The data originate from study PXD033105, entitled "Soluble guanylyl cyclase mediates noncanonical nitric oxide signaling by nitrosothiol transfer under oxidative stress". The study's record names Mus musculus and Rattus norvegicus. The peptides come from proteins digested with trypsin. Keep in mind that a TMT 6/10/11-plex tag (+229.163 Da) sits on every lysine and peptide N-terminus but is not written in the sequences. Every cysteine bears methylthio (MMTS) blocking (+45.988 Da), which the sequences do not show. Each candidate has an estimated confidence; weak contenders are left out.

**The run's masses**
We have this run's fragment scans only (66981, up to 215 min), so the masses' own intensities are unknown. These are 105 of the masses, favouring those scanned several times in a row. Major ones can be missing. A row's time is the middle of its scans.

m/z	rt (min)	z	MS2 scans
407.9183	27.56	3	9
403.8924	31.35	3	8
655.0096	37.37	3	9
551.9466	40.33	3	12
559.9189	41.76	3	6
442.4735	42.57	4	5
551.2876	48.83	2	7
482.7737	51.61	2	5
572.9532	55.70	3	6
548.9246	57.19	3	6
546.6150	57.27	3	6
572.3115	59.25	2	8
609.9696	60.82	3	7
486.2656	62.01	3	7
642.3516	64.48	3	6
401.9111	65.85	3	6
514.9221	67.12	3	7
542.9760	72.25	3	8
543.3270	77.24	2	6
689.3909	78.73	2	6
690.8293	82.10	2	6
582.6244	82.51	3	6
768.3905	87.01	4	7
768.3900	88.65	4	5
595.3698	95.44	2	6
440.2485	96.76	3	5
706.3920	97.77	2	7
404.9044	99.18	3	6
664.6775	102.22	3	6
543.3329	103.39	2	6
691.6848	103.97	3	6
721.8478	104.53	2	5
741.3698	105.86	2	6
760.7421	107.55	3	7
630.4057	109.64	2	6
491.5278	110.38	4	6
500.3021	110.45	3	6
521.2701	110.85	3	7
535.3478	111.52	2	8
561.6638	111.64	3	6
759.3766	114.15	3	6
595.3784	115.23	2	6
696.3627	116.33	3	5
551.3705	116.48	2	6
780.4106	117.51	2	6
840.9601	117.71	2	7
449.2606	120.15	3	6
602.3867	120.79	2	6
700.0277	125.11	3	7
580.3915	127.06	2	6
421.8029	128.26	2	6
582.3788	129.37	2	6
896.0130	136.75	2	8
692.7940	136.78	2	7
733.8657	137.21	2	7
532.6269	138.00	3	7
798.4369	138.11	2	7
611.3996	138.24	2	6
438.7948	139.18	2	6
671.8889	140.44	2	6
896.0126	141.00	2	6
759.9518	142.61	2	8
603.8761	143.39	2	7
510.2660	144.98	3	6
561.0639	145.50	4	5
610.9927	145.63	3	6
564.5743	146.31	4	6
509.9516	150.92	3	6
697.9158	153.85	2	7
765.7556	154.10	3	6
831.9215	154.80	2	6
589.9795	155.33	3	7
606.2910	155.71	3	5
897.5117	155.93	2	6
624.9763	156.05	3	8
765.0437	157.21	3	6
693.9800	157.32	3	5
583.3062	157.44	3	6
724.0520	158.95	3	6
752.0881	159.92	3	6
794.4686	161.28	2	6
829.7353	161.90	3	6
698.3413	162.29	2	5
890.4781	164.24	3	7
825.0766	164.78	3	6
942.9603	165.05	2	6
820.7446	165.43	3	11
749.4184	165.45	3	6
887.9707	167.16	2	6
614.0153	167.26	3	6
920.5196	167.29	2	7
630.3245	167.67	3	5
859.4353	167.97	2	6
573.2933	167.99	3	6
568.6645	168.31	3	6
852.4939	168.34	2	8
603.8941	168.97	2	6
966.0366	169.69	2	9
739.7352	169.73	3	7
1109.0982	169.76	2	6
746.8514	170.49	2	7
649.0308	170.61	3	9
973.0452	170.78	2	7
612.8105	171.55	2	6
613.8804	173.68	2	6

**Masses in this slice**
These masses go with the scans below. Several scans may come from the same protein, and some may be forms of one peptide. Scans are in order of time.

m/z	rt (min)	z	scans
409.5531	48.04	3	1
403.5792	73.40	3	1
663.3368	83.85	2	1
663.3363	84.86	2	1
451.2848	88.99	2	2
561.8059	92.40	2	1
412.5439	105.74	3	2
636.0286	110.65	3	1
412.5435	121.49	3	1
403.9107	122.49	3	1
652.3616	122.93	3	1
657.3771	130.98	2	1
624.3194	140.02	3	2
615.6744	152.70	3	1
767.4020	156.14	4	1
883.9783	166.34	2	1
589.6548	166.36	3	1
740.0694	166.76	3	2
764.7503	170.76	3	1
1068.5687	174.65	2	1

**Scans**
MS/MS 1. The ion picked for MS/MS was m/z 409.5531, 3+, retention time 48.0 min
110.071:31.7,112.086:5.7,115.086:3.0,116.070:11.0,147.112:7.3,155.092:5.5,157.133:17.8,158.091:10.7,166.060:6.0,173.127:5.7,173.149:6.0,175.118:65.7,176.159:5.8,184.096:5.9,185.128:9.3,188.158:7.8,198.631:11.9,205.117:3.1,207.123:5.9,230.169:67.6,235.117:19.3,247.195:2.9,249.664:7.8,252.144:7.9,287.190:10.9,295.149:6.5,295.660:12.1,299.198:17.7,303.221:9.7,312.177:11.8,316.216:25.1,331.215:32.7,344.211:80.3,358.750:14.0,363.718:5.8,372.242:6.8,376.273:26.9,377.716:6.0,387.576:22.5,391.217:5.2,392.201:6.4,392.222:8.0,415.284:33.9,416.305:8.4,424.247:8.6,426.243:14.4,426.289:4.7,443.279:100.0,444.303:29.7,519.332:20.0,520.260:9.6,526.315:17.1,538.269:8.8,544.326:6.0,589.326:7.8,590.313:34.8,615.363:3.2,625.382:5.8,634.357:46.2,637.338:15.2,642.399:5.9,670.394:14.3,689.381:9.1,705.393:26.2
Sequence: NVM[Oxidation]VEPHR, probability 99%
Fragment assignments: 110.071 immonium H, 112.086 immonium R-NH3, 158.091 y1-NH3, 175.118 y1, 205.117 y3 2+, 207.123 internal PH-CO, 230.169 tag ion, 235.117 internal PH, 295.149 y2-NH3, 312.177 y2, 316.216 a1, 344.211 b1, 391.217 y3-H2O, 392.201 y3-NH3, 415.284 a2, 443.279 b2, 520.260 y4-H2O, 526.315 b3-CH4SO, 538.269 y4, 590.313 b3, 625.382 b4-CH4SO, 637.338 y5, 689.381 b4

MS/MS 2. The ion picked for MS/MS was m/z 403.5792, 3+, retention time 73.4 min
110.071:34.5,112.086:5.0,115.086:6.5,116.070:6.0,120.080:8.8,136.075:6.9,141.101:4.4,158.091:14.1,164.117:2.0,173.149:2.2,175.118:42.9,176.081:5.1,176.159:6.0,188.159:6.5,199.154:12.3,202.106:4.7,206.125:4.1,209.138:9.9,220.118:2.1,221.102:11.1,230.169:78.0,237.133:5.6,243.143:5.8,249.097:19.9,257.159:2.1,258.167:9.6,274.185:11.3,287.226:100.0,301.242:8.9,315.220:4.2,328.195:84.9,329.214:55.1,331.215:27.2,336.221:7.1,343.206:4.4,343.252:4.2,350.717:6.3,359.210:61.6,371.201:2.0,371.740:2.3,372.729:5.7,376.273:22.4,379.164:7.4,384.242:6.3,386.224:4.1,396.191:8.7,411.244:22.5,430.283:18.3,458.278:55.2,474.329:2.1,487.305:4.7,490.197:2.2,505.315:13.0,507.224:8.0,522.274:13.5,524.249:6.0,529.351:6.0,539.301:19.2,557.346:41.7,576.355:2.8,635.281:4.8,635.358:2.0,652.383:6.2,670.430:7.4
Sequence: EVVLQHVR, probability 99%
Fragment assignments: 110.071 immonium H, 112.086 immonium R-NH3, 158.091 y1-NH3, 175.118 y1, 206.125 y3 2+, 230.169 tag ion, 257.159 y2-NH3, 274.185 y2, 331.215 a1, 359.210 b1, 411.244 y3, 430.283 a2, 458.278 b2, 522.274 y4-NH3, 529.351 a3, 539.301 y4, 557.346 b3, 635.358 y5-NH3, 652.383 y5, 670.430 b4

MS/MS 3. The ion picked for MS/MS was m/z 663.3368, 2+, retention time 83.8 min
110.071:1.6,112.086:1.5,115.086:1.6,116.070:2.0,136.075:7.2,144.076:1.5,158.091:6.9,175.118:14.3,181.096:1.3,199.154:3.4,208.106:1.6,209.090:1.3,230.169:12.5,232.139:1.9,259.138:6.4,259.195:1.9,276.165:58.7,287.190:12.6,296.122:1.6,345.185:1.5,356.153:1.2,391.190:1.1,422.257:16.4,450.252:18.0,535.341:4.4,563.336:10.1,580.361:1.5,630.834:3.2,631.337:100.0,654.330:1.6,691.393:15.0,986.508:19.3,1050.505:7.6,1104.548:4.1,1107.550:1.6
Sequence: GYLQPM[Oxidation]DTR, probability 99%
Fragment assignments: 112.086 immonium R-NH3, 136.075 immonium Y, 158.091 y1-NH3, 175.118 y1, 230.169 tag ion, 259.138 y2-NH3, 259.195 a1, 276.165 y2, 287.190 b1, 391.190 y3, 422.257 a2, 450.252 b2, 535.341 a3, 563.336 b3, 631.337 p-CH4SO 2+, 654.330 p-H2O 2+, 691.393 b4, 986.508 b7-CH4SO, 1050.505 b7

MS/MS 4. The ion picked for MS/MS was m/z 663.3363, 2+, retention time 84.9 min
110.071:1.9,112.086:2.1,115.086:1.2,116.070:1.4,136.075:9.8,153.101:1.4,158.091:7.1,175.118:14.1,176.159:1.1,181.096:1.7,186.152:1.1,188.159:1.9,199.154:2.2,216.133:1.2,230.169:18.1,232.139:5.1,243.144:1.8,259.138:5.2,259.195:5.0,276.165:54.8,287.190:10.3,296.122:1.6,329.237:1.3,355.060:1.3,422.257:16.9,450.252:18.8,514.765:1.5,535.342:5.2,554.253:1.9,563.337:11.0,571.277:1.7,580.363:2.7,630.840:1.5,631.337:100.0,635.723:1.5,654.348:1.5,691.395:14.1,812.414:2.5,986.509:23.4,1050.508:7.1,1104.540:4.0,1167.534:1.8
Same precursor as scan 3. Shared peaks include that scan's b1, b2, b3, b4, b7, y1 and y2.
Sequence: GYLQPM[Oxidation]DTR, probability 99%
Fragment assignments: 112.086 immonium R-NH3, 136.075 immonium Y, 158.091 y1-NH3, 175.118 y1, 230.169 tag ion, 259.138 y2-NH3, 259.195 a1, 276.165 y2, 287.190 b1, 422.257 a2, 450.252 b2, 535.342 a3, 563.337 b3, 571.277 y5-CH4SO, 631.337 p-CH4SO 2+, 691.395 b4, 986.509 b7-CH4SO, 1050.508 b7

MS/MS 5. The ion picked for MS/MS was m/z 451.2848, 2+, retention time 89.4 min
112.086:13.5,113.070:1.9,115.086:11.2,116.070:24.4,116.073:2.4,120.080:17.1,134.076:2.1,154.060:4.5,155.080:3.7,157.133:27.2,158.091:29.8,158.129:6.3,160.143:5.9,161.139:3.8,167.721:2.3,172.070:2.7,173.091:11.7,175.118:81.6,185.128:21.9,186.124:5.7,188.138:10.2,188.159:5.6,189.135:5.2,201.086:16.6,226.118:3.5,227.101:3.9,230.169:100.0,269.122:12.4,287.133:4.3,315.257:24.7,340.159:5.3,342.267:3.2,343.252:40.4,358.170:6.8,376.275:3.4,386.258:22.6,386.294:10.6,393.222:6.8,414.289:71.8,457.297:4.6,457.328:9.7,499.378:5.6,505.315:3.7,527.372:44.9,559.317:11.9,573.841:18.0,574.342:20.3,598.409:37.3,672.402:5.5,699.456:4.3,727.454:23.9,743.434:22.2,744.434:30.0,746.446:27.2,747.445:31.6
Sequence: none found

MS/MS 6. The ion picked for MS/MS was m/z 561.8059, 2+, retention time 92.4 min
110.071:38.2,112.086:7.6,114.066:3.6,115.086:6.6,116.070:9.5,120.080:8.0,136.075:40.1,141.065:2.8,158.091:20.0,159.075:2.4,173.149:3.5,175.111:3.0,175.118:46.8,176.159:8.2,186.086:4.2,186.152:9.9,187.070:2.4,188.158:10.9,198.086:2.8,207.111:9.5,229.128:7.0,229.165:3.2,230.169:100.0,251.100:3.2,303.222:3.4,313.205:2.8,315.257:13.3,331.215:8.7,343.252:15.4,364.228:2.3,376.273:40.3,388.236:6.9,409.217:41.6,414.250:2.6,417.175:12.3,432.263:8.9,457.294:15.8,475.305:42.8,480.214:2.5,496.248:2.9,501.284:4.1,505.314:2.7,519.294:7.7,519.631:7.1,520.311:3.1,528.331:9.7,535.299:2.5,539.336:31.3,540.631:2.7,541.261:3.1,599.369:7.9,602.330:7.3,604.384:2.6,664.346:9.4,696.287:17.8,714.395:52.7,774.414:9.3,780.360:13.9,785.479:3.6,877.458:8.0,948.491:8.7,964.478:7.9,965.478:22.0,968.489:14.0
Sequence: INAADYAR, probability 99%
Fragment assignments: 112.086 immonium R-NH3, 136.075 immonium Y, 158.091 y1-NH3, 175.118 y1, 229.128 y2-NH3, 230.169 tag ion, 315.257 a1, 343.252 b1, 409.217 y3, 457.294 b2, 528.331 b3, 599.369 b4, 714.395 b5, 780.360 y7, 877.458 b6, 948.491 b7

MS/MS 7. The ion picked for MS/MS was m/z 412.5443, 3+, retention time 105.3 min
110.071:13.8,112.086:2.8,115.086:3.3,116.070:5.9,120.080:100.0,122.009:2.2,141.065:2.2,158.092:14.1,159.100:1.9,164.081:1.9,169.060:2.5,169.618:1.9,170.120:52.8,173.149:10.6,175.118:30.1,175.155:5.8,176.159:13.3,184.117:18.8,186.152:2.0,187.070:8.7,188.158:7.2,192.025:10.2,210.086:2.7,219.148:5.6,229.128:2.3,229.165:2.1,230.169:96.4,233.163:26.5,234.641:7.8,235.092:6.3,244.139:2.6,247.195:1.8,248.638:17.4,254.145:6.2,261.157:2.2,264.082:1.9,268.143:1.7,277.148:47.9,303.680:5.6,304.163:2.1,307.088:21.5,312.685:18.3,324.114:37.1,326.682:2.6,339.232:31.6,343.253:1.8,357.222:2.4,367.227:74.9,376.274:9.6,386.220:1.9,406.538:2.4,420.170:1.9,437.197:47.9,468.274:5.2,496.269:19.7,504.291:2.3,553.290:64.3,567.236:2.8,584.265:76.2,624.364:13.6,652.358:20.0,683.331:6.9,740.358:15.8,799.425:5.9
Sequence: HEGVFICR, probability 99%
Fragment assignments: 110.071 immonium H, 112.086 immonium R-NH3, 120.080 immonium F, 158.092 y1-NH3, 169.060 internal EG-H2O, 175.118 y1, 184.117 b1 2+, 187.070 internal EG, 230.169 tag ion, 233.163 internal FI-CO, 248.638 b2 2+, 261.157 internal FI, 268.143 b3-H2O 2+, 277.148 b3 2+, 304.163 internal GVF, 307.088 y2-NH3, 324.114 y2, 326.682 b4 2+, 339.232 a1, 367.227 b1, 406.538 p-H2O 3+, 420.170 y3-NH3, 437.197 y3, 468.274 a2, 496.269 b2, 553.290 b3, 567.236 y4-NH3, 584.265 y4, 624.364 a4, 652.358 b4, 683.331 y5, 740.358 y6, 799.425 b5

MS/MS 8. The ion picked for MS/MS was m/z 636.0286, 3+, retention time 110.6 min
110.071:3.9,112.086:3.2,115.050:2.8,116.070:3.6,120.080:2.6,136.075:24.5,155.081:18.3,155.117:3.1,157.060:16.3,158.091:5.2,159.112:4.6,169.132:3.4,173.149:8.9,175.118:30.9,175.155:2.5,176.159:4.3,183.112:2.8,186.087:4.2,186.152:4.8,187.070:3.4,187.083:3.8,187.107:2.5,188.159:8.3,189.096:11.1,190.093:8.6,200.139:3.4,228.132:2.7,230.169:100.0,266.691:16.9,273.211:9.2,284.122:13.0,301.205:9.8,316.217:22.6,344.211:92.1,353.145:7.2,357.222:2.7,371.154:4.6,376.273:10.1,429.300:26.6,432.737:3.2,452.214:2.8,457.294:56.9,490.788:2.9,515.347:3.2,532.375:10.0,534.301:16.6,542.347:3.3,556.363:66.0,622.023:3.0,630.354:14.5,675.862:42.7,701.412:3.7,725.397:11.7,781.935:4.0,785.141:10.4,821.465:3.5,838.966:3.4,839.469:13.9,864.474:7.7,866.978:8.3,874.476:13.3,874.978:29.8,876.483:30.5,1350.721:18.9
Sequence: NLVPGESVYGEKR, probability 99%
Fragment assignments: 112.086 immonium R-NH3, 136.075 immonium Y, 155.081 internal PG, 158.091 y1-NH3, 159.112 internal SV-CO, 175.118 y1, 187.070 internal GE, 187.107 internal SV, 230.169 tag ion, 266.691 y2 2+, 284.122 internal PGE, 316.217 a1, 344.211 b1, 371.154 internal PGES, 429.300 a2, 432.737 y5-NH3 2+, 457.294 b2, 490.788 y6 2+, 515.347 y2-NH3, 532.375 y2, 534.301 y7 2+, 556.363 b3, 630.354 p-NH3 3+, 675.862 y10 2+, 701.412 y4-NH3, 725.397 y11 2+, 781.935 y12 2+, 821.465 b6-H2O, 864.474 y5-NH3, 1350.721 y10

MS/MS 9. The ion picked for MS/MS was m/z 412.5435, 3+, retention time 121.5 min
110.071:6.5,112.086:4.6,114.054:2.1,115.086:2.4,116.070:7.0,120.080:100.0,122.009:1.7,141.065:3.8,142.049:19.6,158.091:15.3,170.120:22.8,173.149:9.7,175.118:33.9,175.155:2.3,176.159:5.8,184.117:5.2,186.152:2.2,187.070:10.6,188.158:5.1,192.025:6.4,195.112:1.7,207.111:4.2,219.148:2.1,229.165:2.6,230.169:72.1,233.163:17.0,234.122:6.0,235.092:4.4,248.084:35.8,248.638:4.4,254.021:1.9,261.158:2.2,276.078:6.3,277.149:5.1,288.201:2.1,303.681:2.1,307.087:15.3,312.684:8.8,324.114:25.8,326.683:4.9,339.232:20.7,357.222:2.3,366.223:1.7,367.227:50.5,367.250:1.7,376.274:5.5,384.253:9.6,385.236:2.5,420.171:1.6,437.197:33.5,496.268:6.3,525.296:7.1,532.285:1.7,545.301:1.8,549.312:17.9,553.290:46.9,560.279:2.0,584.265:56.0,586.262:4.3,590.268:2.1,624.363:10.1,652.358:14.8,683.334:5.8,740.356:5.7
The same precursor as scan 7, but 16 min later. Recurring here: that scan's b4, b4 2+, y1, y2, y3, y4, y5 and y6.
Sequence: HEGVFICR, probability 99%
Fragment assignments: 110.071 immonium H, 112.086 immonium R-NH3, 120.080 immonium F, 158.091 y1-NH3, 175.118 y1, 184.117 b1 2+, 187.070 internal EG, 230.169 tag ion, 233.163 internal FI-CO, 248.638 b2 2+, 261.158 internal FI, 277.149 b3 2+, 307.087 y2-NH3, 324.114 y2, 326.683 b4 2+, 339.232 a1, 367.227 b1, 420.171 y3-NH3, 437.197 y3, 496.268 b2, 525.296 a3, 553.290 b3, 584.265 y4, 624.363 a4, 652.358 b4, 683.334 y5, 740.356 y6

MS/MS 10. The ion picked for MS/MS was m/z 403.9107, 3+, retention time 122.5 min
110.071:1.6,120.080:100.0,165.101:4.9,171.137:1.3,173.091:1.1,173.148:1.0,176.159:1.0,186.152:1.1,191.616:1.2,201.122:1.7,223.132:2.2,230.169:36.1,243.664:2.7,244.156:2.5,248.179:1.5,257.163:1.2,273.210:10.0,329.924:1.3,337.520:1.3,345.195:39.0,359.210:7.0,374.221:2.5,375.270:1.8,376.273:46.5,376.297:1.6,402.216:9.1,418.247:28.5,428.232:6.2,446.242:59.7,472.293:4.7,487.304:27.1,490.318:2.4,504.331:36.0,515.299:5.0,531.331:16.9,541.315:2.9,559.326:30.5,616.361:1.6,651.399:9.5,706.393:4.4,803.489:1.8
Sequence: no confident match

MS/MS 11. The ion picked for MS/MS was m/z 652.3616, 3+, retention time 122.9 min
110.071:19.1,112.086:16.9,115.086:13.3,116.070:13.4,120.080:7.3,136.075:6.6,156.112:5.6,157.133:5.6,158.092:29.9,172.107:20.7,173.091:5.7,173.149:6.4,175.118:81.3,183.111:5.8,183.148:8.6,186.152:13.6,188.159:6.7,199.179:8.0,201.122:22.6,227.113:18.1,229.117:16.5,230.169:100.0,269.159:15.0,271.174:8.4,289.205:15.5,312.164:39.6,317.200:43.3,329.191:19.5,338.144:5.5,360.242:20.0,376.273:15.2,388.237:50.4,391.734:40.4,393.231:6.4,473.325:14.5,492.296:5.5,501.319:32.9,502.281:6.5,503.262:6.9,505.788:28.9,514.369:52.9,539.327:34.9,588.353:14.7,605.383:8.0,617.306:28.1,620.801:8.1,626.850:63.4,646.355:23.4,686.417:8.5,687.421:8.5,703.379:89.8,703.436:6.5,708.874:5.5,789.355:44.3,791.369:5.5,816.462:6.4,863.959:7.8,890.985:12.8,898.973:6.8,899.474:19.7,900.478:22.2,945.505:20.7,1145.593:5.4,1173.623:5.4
Sequence: SAISDIEVESRPLPGR, probability 99%
Fragment assignments: 112.086 immonium R-NH3, 158.092 y1-NH3, 175.118 y1, 183.111 internal IS-H2O, 201.122 internal IS, 229.117 internal DI, 230.169 tag ion, 289.205 a1, 312.164 y3-NH3, 317.200 b1, 329.191 y3, 360.242 a2, 388.237 b2, 391.734 y7 2+, 473.325 a3, 501.319 b3, 505.788 y9 2+, 539.327 y5, 588.353 b4, 626.850 y11 2+, 646.355 p-H2O 3+, 703.379 b5, 708.874 b11 2+, 816.462 b6, 890.985 b15 2+, 945.505 b7, 1173.623 b9

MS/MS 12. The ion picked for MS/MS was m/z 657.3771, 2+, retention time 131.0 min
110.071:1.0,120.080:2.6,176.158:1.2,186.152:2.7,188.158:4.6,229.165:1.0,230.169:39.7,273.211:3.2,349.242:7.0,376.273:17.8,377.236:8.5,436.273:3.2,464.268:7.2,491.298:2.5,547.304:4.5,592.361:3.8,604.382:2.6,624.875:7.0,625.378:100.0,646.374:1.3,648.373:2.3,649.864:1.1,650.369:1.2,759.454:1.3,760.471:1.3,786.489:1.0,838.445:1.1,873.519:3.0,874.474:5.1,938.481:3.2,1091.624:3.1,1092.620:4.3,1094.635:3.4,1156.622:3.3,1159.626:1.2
Sequence: FSM[Oxidation]VIDK, probability 99%
Fragment assignments: 120.080 immonium F, 230.169 tag ion, 349.242 a1, 376.273 y1, 377.236 b1, 436.273 a2, 464.268 b2, 491.298 y2, 547.304 b3-CH4SO, 604.382 y3, 625.378 p-CH4SO 2+, 646.374 b4-CH4SO, 648.373 p-H2O 2+, 759.454 b5-CH4SO, 786.489 y5-CH4SO, 873.519 y6-CH4SO, 938.481 b6

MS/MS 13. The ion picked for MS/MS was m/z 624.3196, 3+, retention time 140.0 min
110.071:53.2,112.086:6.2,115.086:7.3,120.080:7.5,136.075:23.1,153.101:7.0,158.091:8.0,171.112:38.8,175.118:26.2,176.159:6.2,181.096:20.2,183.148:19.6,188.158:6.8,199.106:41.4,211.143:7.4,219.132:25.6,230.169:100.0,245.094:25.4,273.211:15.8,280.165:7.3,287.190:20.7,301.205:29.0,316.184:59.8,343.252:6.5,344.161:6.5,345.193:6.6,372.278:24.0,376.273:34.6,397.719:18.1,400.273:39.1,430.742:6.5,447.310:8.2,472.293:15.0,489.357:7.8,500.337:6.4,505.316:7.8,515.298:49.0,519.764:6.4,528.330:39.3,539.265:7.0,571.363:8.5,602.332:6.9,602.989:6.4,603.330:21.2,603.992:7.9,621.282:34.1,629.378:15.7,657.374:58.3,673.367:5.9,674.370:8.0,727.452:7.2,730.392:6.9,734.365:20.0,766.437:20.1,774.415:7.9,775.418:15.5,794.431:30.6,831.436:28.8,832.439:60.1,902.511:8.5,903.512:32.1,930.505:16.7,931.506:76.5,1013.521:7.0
Sequence: GLQEHPM[Oxidation]VLPICSR, probability 99%
Fragment assignments: 110.071 immonium H, 112.086 immonium R-NH3, 158.091 y1-NH3, 175.118 y1, 230.169 tag ion, 287.190 b1, 344.161 internal PM[Oxidation]V, 372.278 a2, 397.719 b5 2+, 400.273 b2, 500.337 a3, 519.764 b7 2+, 528.330 b3, 539.265 y9 2+, 602.989 p-CH4SO 3+, 621.282 y5, 629.378 a4, 657.374 b4, 674.370 b10 2+, 734.365 y6, 766.437 a5, 794.431 b5, 1013.521 y9-CH4SO

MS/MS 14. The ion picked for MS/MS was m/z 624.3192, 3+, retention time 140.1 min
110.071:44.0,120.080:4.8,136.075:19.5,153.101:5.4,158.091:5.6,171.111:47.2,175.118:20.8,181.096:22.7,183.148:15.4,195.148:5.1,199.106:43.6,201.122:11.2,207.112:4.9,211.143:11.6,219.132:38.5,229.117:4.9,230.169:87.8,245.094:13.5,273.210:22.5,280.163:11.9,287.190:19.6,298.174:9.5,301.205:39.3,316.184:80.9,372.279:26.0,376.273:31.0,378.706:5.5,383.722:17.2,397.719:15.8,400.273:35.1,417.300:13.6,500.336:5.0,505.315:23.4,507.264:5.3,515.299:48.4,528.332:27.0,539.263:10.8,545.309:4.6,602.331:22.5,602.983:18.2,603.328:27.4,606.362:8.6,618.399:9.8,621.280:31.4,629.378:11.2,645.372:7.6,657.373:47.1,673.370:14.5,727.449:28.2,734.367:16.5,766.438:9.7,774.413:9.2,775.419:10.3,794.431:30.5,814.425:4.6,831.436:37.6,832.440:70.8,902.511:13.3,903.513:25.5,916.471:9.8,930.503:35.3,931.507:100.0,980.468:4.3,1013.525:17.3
Same precursor as scan 13 and at about the same time. The peaks in common include scan 13's b3, b4, b5, b5 2+, y1, y5, y6 and y9 2+.
Sequence: GLQEHPM[Oxidation]VLPICSR, probability 99%
Fragment assignments: 110.071 immonium H, 158.091 y1-NH3, 175.118 y1, 230.169 tag ion, 287.190 b1, 372.279 a2, 397.719 b5 2+, 400.273 b2, 500.336 a3, 507.264 y9-CH4SO 2+, 528.332 b3, 539.263 y9 2+, 602.983 p-CH4SO 3+, 621.280 y5, 629.378 a4, 657.373 b4, 734.367 y6, 766.438 a5, 794.431 b5, 916.471 y8-CH4SO, 980.468 y8, 1013.525 y9-CH4SO

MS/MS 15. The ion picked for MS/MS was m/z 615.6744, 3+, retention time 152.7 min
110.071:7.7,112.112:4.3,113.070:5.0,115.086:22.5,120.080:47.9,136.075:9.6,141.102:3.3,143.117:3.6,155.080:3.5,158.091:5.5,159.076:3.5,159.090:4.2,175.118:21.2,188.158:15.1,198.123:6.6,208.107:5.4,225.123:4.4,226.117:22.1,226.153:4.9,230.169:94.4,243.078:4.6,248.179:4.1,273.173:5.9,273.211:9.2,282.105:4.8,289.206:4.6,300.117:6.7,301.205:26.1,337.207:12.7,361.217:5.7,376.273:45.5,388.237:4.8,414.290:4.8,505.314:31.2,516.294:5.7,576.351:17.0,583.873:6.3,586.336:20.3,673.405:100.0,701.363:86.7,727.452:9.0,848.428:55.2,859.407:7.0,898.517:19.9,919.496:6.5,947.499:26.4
Sequence: ALGDDFVPQPAEK, probability 99%
Fragment assignments: 120.080 immonium F, 198.123 internal PQ-CO, 226.117 internal PQ, 230.169 tag ion, 273.211 a1, 301.205 b1, 337.207 y4 2+, 376.273 y1, 414.290 b2, 505.314 y2, 576.351 y3, 586.336 b4, 673.405 y4, 701.363 b5, 848.428 b6, 898.517 y6, 919.496 a7, 947.499 b7

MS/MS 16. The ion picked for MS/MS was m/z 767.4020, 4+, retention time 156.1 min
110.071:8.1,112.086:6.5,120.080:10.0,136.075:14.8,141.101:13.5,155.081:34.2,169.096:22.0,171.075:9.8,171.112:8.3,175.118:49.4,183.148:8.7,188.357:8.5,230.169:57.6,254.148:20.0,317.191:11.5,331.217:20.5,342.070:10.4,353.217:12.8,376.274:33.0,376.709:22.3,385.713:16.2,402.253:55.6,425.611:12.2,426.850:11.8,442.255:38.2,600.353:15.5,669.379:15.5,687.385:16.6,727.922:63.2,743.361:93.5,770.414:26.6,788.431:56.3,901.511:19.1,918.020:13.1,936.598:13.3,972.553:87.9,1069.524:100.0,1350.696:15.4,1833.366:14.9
Sequence: TAPTSTIAPGVVM[Oxidation]ASSPALPTQPAEEAAR, probability 90%
Fragment assignments: 112.086 immonium R-NH3, 141.101 internal AP-CO, 155.081 internal PG, 169.096 internal AP, 175.118 y1, 230.169 tag ion, 254.148 internal PGV, 317.191 y3, 331.217 b1, 353.217 internal PGVV, 402.253 b2, 600.353 b4, 669.379 b5-H2O, 687.385 b5, 743.361 y7, 770.414 b6-H2O, 788.431 b6, 901.511 b7, 972.553 b8, 1069.524 y10, 1350.696 y13

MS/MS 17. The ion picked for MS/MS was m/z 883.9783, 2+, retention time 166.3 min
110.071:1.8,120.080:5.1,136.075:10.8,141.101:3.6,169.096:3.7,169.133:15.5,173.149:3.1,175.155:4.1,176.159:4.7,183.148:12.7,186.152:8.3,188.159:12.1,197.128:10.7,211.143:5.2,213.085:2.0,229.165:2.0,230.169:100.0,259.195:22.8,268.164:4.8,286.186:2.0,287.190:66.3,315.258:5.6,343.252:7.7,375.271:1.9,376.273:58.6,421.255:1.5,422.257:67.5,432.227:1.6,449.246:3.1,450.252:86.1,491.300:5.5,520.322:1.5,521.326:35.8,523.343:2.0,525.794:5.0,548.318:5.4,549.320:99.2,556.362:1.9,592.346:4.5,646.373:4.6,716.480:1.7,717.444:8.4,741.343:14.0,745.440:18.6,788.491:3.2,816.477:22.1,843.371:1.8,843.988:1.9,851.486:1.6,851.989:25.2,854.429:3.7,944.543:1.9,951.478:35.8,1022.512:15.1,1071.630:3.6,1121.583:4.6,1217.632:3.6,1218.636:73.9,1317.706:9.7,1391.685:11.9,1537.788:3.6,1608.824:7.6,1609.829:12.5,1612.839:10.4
Sequence: GYVPVAPICTDK, probability 99%
Fragment assignments: 136.075 immonium Y, 141.101 internal AP-CO, 169.096 internal AP, 169.133 internal VP-CO, 183.148 internal PI-CO, 197.128 internal VP, 211.143 internal PI, 230.169 tag ion, 259.195 a1, 268.164 internal PVA, 287.190 b1, 376.273 y1, 422.257 a2, 450.252 b2, 491.300 y2, 521.326 a3, 549.320 b3, 592.346 y3, 646.373 b4, 717.444 a5, 741.343 y4, 745.440 b5, 816.477 b6, 854.429 y5, 951.478 y6, 1022.512 y7, 1121.583 y8, 1218.636 y9, 1317.706 y10, 1391.685 b11

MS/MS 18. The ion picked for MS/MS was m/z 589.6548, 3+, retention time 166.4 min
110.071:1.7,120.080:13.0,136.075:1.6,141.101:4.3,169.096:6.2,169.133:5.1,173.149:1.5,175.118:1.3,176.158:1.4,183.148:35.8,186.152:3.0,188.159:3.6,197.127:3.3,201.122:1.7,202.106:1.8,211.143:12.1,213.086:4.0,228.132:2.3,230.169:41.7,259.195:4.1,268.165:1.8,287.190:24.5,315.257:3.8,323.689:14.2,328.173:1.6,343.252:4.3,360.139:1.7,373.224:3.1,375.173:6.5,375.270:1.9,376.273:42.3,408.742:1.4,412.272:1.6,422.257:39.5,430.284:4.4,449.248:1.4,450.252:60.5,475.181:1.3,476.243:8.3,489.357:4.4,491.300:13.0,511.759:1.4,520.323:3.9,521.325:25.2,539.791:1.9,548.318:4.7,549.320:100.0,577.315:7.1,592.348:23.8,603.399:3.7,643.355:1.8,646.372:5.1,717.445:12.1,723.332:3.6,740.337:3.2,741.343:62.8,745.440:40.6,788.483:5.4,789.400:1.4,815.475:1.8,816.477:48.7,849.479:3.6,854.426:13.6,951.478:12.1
Same neutral mass as scan 17, at another charge and at about the same time. The peaks in common include scan 17's b5, b6, y1, y2, y3, y4, y5 and y6.
Sequence: GYVPVAPICTDK, probability 99%
Fragment assignments: 136.075 immonium Y, 141.101 internal AP-CO, 169.096 internal AP, 169.133 internal VP-CO, 183.148 internal PI-CO, 197.127 internal VP, 211.143 internal PI, 230.169 tag ion, 259.195 a1, 268.165 internal PVA, 287.190 b1, 360.139 internal PIC, 376.273 y1, 422.257 a2, 450.252 b2, 476.243 y6 2+, 491.300 y2, 511.759 y7 2+, 521.325 a3, 549.320 b3, 592.348 y3, 646.372 b4, 717.445 a5, 723.332 y4-H2O, 741.343 y4, 745.440 b5, 788.483 a6, 816.477 b6, 854.426 y5, 951.478 y6

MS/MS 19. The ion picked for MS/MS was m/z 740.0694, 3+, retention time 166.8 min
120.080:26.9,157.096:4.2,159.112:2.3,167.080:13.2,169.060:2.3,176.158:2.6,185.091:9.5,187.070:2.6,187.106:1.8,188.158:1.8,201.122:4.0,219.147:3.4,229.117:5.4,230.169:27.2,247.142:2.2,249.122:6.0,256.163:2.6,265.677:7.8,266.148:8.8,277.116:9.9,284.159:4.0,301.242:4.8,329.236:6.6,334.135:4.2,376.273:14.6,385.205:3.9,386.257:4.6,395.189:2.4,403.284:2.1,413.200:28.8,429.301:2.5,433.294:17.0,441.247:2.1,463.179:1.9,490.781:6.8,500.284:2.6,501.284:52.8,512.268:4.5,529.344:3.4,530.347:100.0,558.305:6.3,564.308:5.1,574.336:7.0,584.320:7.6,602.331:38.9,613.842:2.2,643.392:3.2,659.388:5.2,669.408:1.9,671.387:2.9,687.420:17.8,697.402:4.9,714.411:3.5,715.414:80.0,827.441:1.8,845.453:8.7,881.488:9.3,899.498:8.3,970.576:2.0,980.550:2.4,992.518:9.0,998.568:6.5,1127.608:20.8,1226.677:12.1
Sequence: VGDTIPSVEVFEGEPGK, probability 99%
Fragment assignments: 120.080 immonium F, 157.096 internal PS-CO, 159.112 internal SV-CO, 167.080 internal PS-H2O, 169.060 internal EG-H2O, 185.091 internal PS, 187.070 internal EG, 187.106 internal SV, 201.122 internal VE-CO, 219.147 internal VF-CO, 229.117 internal VE, 230.169 tag ion, 247.142 internal VF, 249.122 internal FE-CO, 265.677 y3 2+, 266.148 internal PSV-H2O, 277.116 internal FE, 284.159 internal PSV, 301.242 a1, 329.236 b1, 334.135 internal FEG, 376.273 y1, 386.257 b2, 413.200 internal PSVE, 433.294 y2, 463.179 internal FEGE, 501.284 b3, 512.268 internal PSVEV, 530.347 y3, 574.336 a4, 584.320 b4-H2O, 602.331 b4, 659.388 y4, 687.420 a5, 697.402 b5-H2O, 715.414 b5, 827.441 y6-H2O, 845.453 y6, 881.488 b7-H2O, 899.498 b7, 970.576 a8, 980.550 b8-H2O, 992.518 y7, 998.568 b8, 1127.608 b9, 1226.677 b10

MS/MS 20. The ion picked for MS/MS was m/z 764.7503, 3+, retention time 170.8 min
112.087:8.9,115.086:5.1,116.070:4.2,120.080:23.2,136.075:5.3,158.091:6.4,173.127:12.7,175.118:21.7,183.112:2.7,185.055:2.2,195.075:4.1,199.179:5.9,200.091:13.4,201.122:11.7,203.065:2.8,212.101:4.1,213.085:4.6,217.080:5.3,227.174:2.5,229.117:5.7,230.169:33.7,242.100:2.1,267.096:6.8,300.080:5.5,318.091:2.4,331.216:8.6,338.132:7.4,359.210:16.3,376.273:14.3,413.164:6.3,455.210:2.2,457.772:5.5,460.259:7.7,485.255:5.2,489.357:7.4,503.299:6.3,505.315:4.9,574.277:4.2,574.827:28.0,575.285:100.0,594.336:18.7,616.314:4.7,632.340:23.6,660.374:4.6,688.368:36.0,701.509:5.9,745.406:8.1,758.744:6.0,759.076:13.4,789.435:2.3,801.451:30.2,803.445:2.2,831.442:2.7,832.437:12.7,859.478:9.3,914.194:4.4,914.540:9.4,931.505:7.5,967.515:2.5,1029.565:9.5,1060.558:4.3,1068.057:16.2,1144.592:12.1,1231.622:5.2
Sequence: ETDLLLDDSLVSLFGNRR, probability 99%
Fragment assignments: 112.087 immonium R-NH3, 120.080 immonium F, 158.091 y1-NH3, 173.127 internal SL-CO, 175.118 y1, 183.112 internal SL-H2O, 185.055 internal DS-H2O, 199.179 internal LL-CO, 201.122 internal SL, 203.065 internal DS, 217.080 internal TD, 227.174 internal LL, 229.117 internal DL, 230.169 tag ion, 300.080 internal DDS-H2O, 318.091 internal DDS, 331.216 y2, 359.210 b1, 460.259 b2, 485.255 y4-NH3, 574.827 y10 2+, 575.285 b3, 632.340 y11 2+, 660.374 a4, 688.368 b4, 745.406 y6-NH3, 758.744 p-H2O 3+, 759.076 p-NH3 3+, 801.451 b5, 832.437 y7-NH3, 859.478 y15 2+, 914.540 b6, 931.505 y8-NH3, 967.515 y17 2+, 1029.565 b7, 1144.592 b8, 1231.622 b9

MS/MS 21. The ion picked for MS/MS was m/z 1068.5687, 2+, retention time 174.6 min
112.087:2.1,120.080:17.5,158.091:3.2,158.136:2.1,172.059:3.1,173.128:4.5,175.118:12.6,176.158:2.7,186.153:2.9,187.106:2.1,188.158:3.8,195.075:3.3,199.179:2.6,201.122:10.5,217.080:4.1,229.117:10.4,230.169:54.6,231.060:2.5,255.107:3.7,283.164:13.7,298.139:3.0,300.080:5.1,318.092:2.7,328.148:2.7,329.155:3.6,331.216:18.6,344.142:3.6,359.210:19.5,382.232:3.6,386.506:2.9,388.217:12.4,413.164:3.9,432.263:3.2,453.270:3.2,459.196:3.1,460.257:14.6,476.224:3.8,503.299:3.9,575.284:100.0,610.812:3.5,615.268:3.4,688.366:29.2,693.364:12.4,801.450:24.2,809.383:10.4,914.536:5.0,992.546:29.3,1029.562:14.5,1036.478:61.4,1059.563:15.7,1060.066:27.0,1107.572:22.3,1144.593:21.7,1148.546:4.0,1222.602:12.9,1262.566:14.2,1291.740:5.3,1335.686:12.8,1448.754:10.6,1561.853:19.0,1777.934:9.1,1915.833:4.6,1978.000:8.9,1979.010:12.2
Relative to scan 20, the neutral mass is about 156.11 Da lighter. Recurring here: that scan's b2, b3, b4, b5, b6, b7, b8 and y1.
Sequence: ETDLLLDDSLVSLFGNR, probability 99%
Fragment assignments: 112.087 immonium R-NH3, 120.080 immonium F, 158.091 y1-NH3, 173.128 internal SL-CO, 175.118 y1, 187.106 internal VS, 201.122 internal SL, 217.080 internal TD, 229.117 internal DL, 230.169 tag ion, 231.060 internal DD, 300.080 internal DDS-H2O, 318.092 internal DDS, 329.155 y3-NH3, 331.216 a1, 344.142 internal LDD, 359.210 b1, 432.263 a2, 460.257 b2, 476.224 y4-NH3, 575.284 b3, 688.366 b4, 693.364 y6, 801.450 b5, 914.536 b6, 992.546 y9, 1029.562 b7, 1059.563 p-H2O 2+, 1060.066 p-H2O 2+ M+1, 1107.572 y10, 1144.593 b8, 1222.602 y11, 1335.686 y12, 1448.754 y13, 1561.853 y14, 1777.934 y16

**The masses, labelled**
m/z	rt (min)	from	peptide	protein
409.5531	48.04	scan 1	NVM[Oxidation]VEPHR	Fbl
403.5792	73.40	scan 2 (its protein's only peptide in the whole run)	EVVLQHVR	Thbd (rests on one peptide)
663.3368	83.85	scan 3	GYLQPM[Oxidation]DTR	Trappc13
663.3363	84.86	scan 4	GYLQPM[Oxidation]DTR	Trappc13
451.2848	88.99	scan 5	unassigned	-
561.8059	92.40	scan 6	INAADYAR	Abhd14b
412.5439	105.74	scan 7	HEGVFICR	Fbl
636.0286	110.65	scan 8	NLVPGESVYGEKR	Fbl
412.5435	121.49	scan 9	HEGVFICR	Fbl
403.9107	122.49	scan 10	unassigned	-
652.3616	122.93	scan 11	SAISDIEVESRPLPGR	Vars2
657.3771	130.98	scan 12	FSM[Oxidation]VIDK	Prdx5
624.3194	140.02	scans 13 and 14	GLQEHPM[Oxidation]VLPICSR	Vars2
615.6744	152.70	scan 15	ALGDDFVPQPAEK	Vars2
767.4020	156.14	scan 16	TAPTSTIAPGVVM[Oxidation]ASSPALPTQPAEEAAR	Creb1
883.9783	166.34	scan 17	GYVPVAPICTDK	Abhd14b
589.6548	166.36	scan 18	GYVPVAPICTDK	Abhd14b
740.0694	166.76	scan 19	VGDTIPSVEVFEGEPGK	Prdx5
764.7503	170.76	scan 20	ETDLLLDDSLVSLFGNRR	Prdx5
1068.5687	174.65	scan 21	ETDLLLDDSLVSLFGNR	Prdx5

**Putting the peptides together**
- Scans 1, 7, 8 and 9: 3 peptides of rRNA 2'-O-methyltransferase fibrillarin (Fbl, P22509, Rattus norvegicus). These scans cover residues 91-106 and 116-128 of its 327 residues.
- Scans 6, 17 and 18: 2 peptides of Putative protein-lysine deacylase ABHD14B (Abhd14b, Q6DGG1, Rattus norvegicus). These scans cover residues 130-149 of its 210 residues.
- Scans 11, 13, 14 and 15: 3 peptides of Valine--tRNA ligase, mitochondrial (Vars2, Q6MG21, Rattus norvegicus). These scans cover residues 285-300, 454-467 and 760-772 of its 1065 residues.
- Scans 12, 19, 20 and 21: 4 peptides of Peroxiredoxin-5, mitochondrial (Prdx5, Q9R063, Rattus norvegicus). These scans cover residues 57-73, 159-176 and 180-186 of its 213 residues.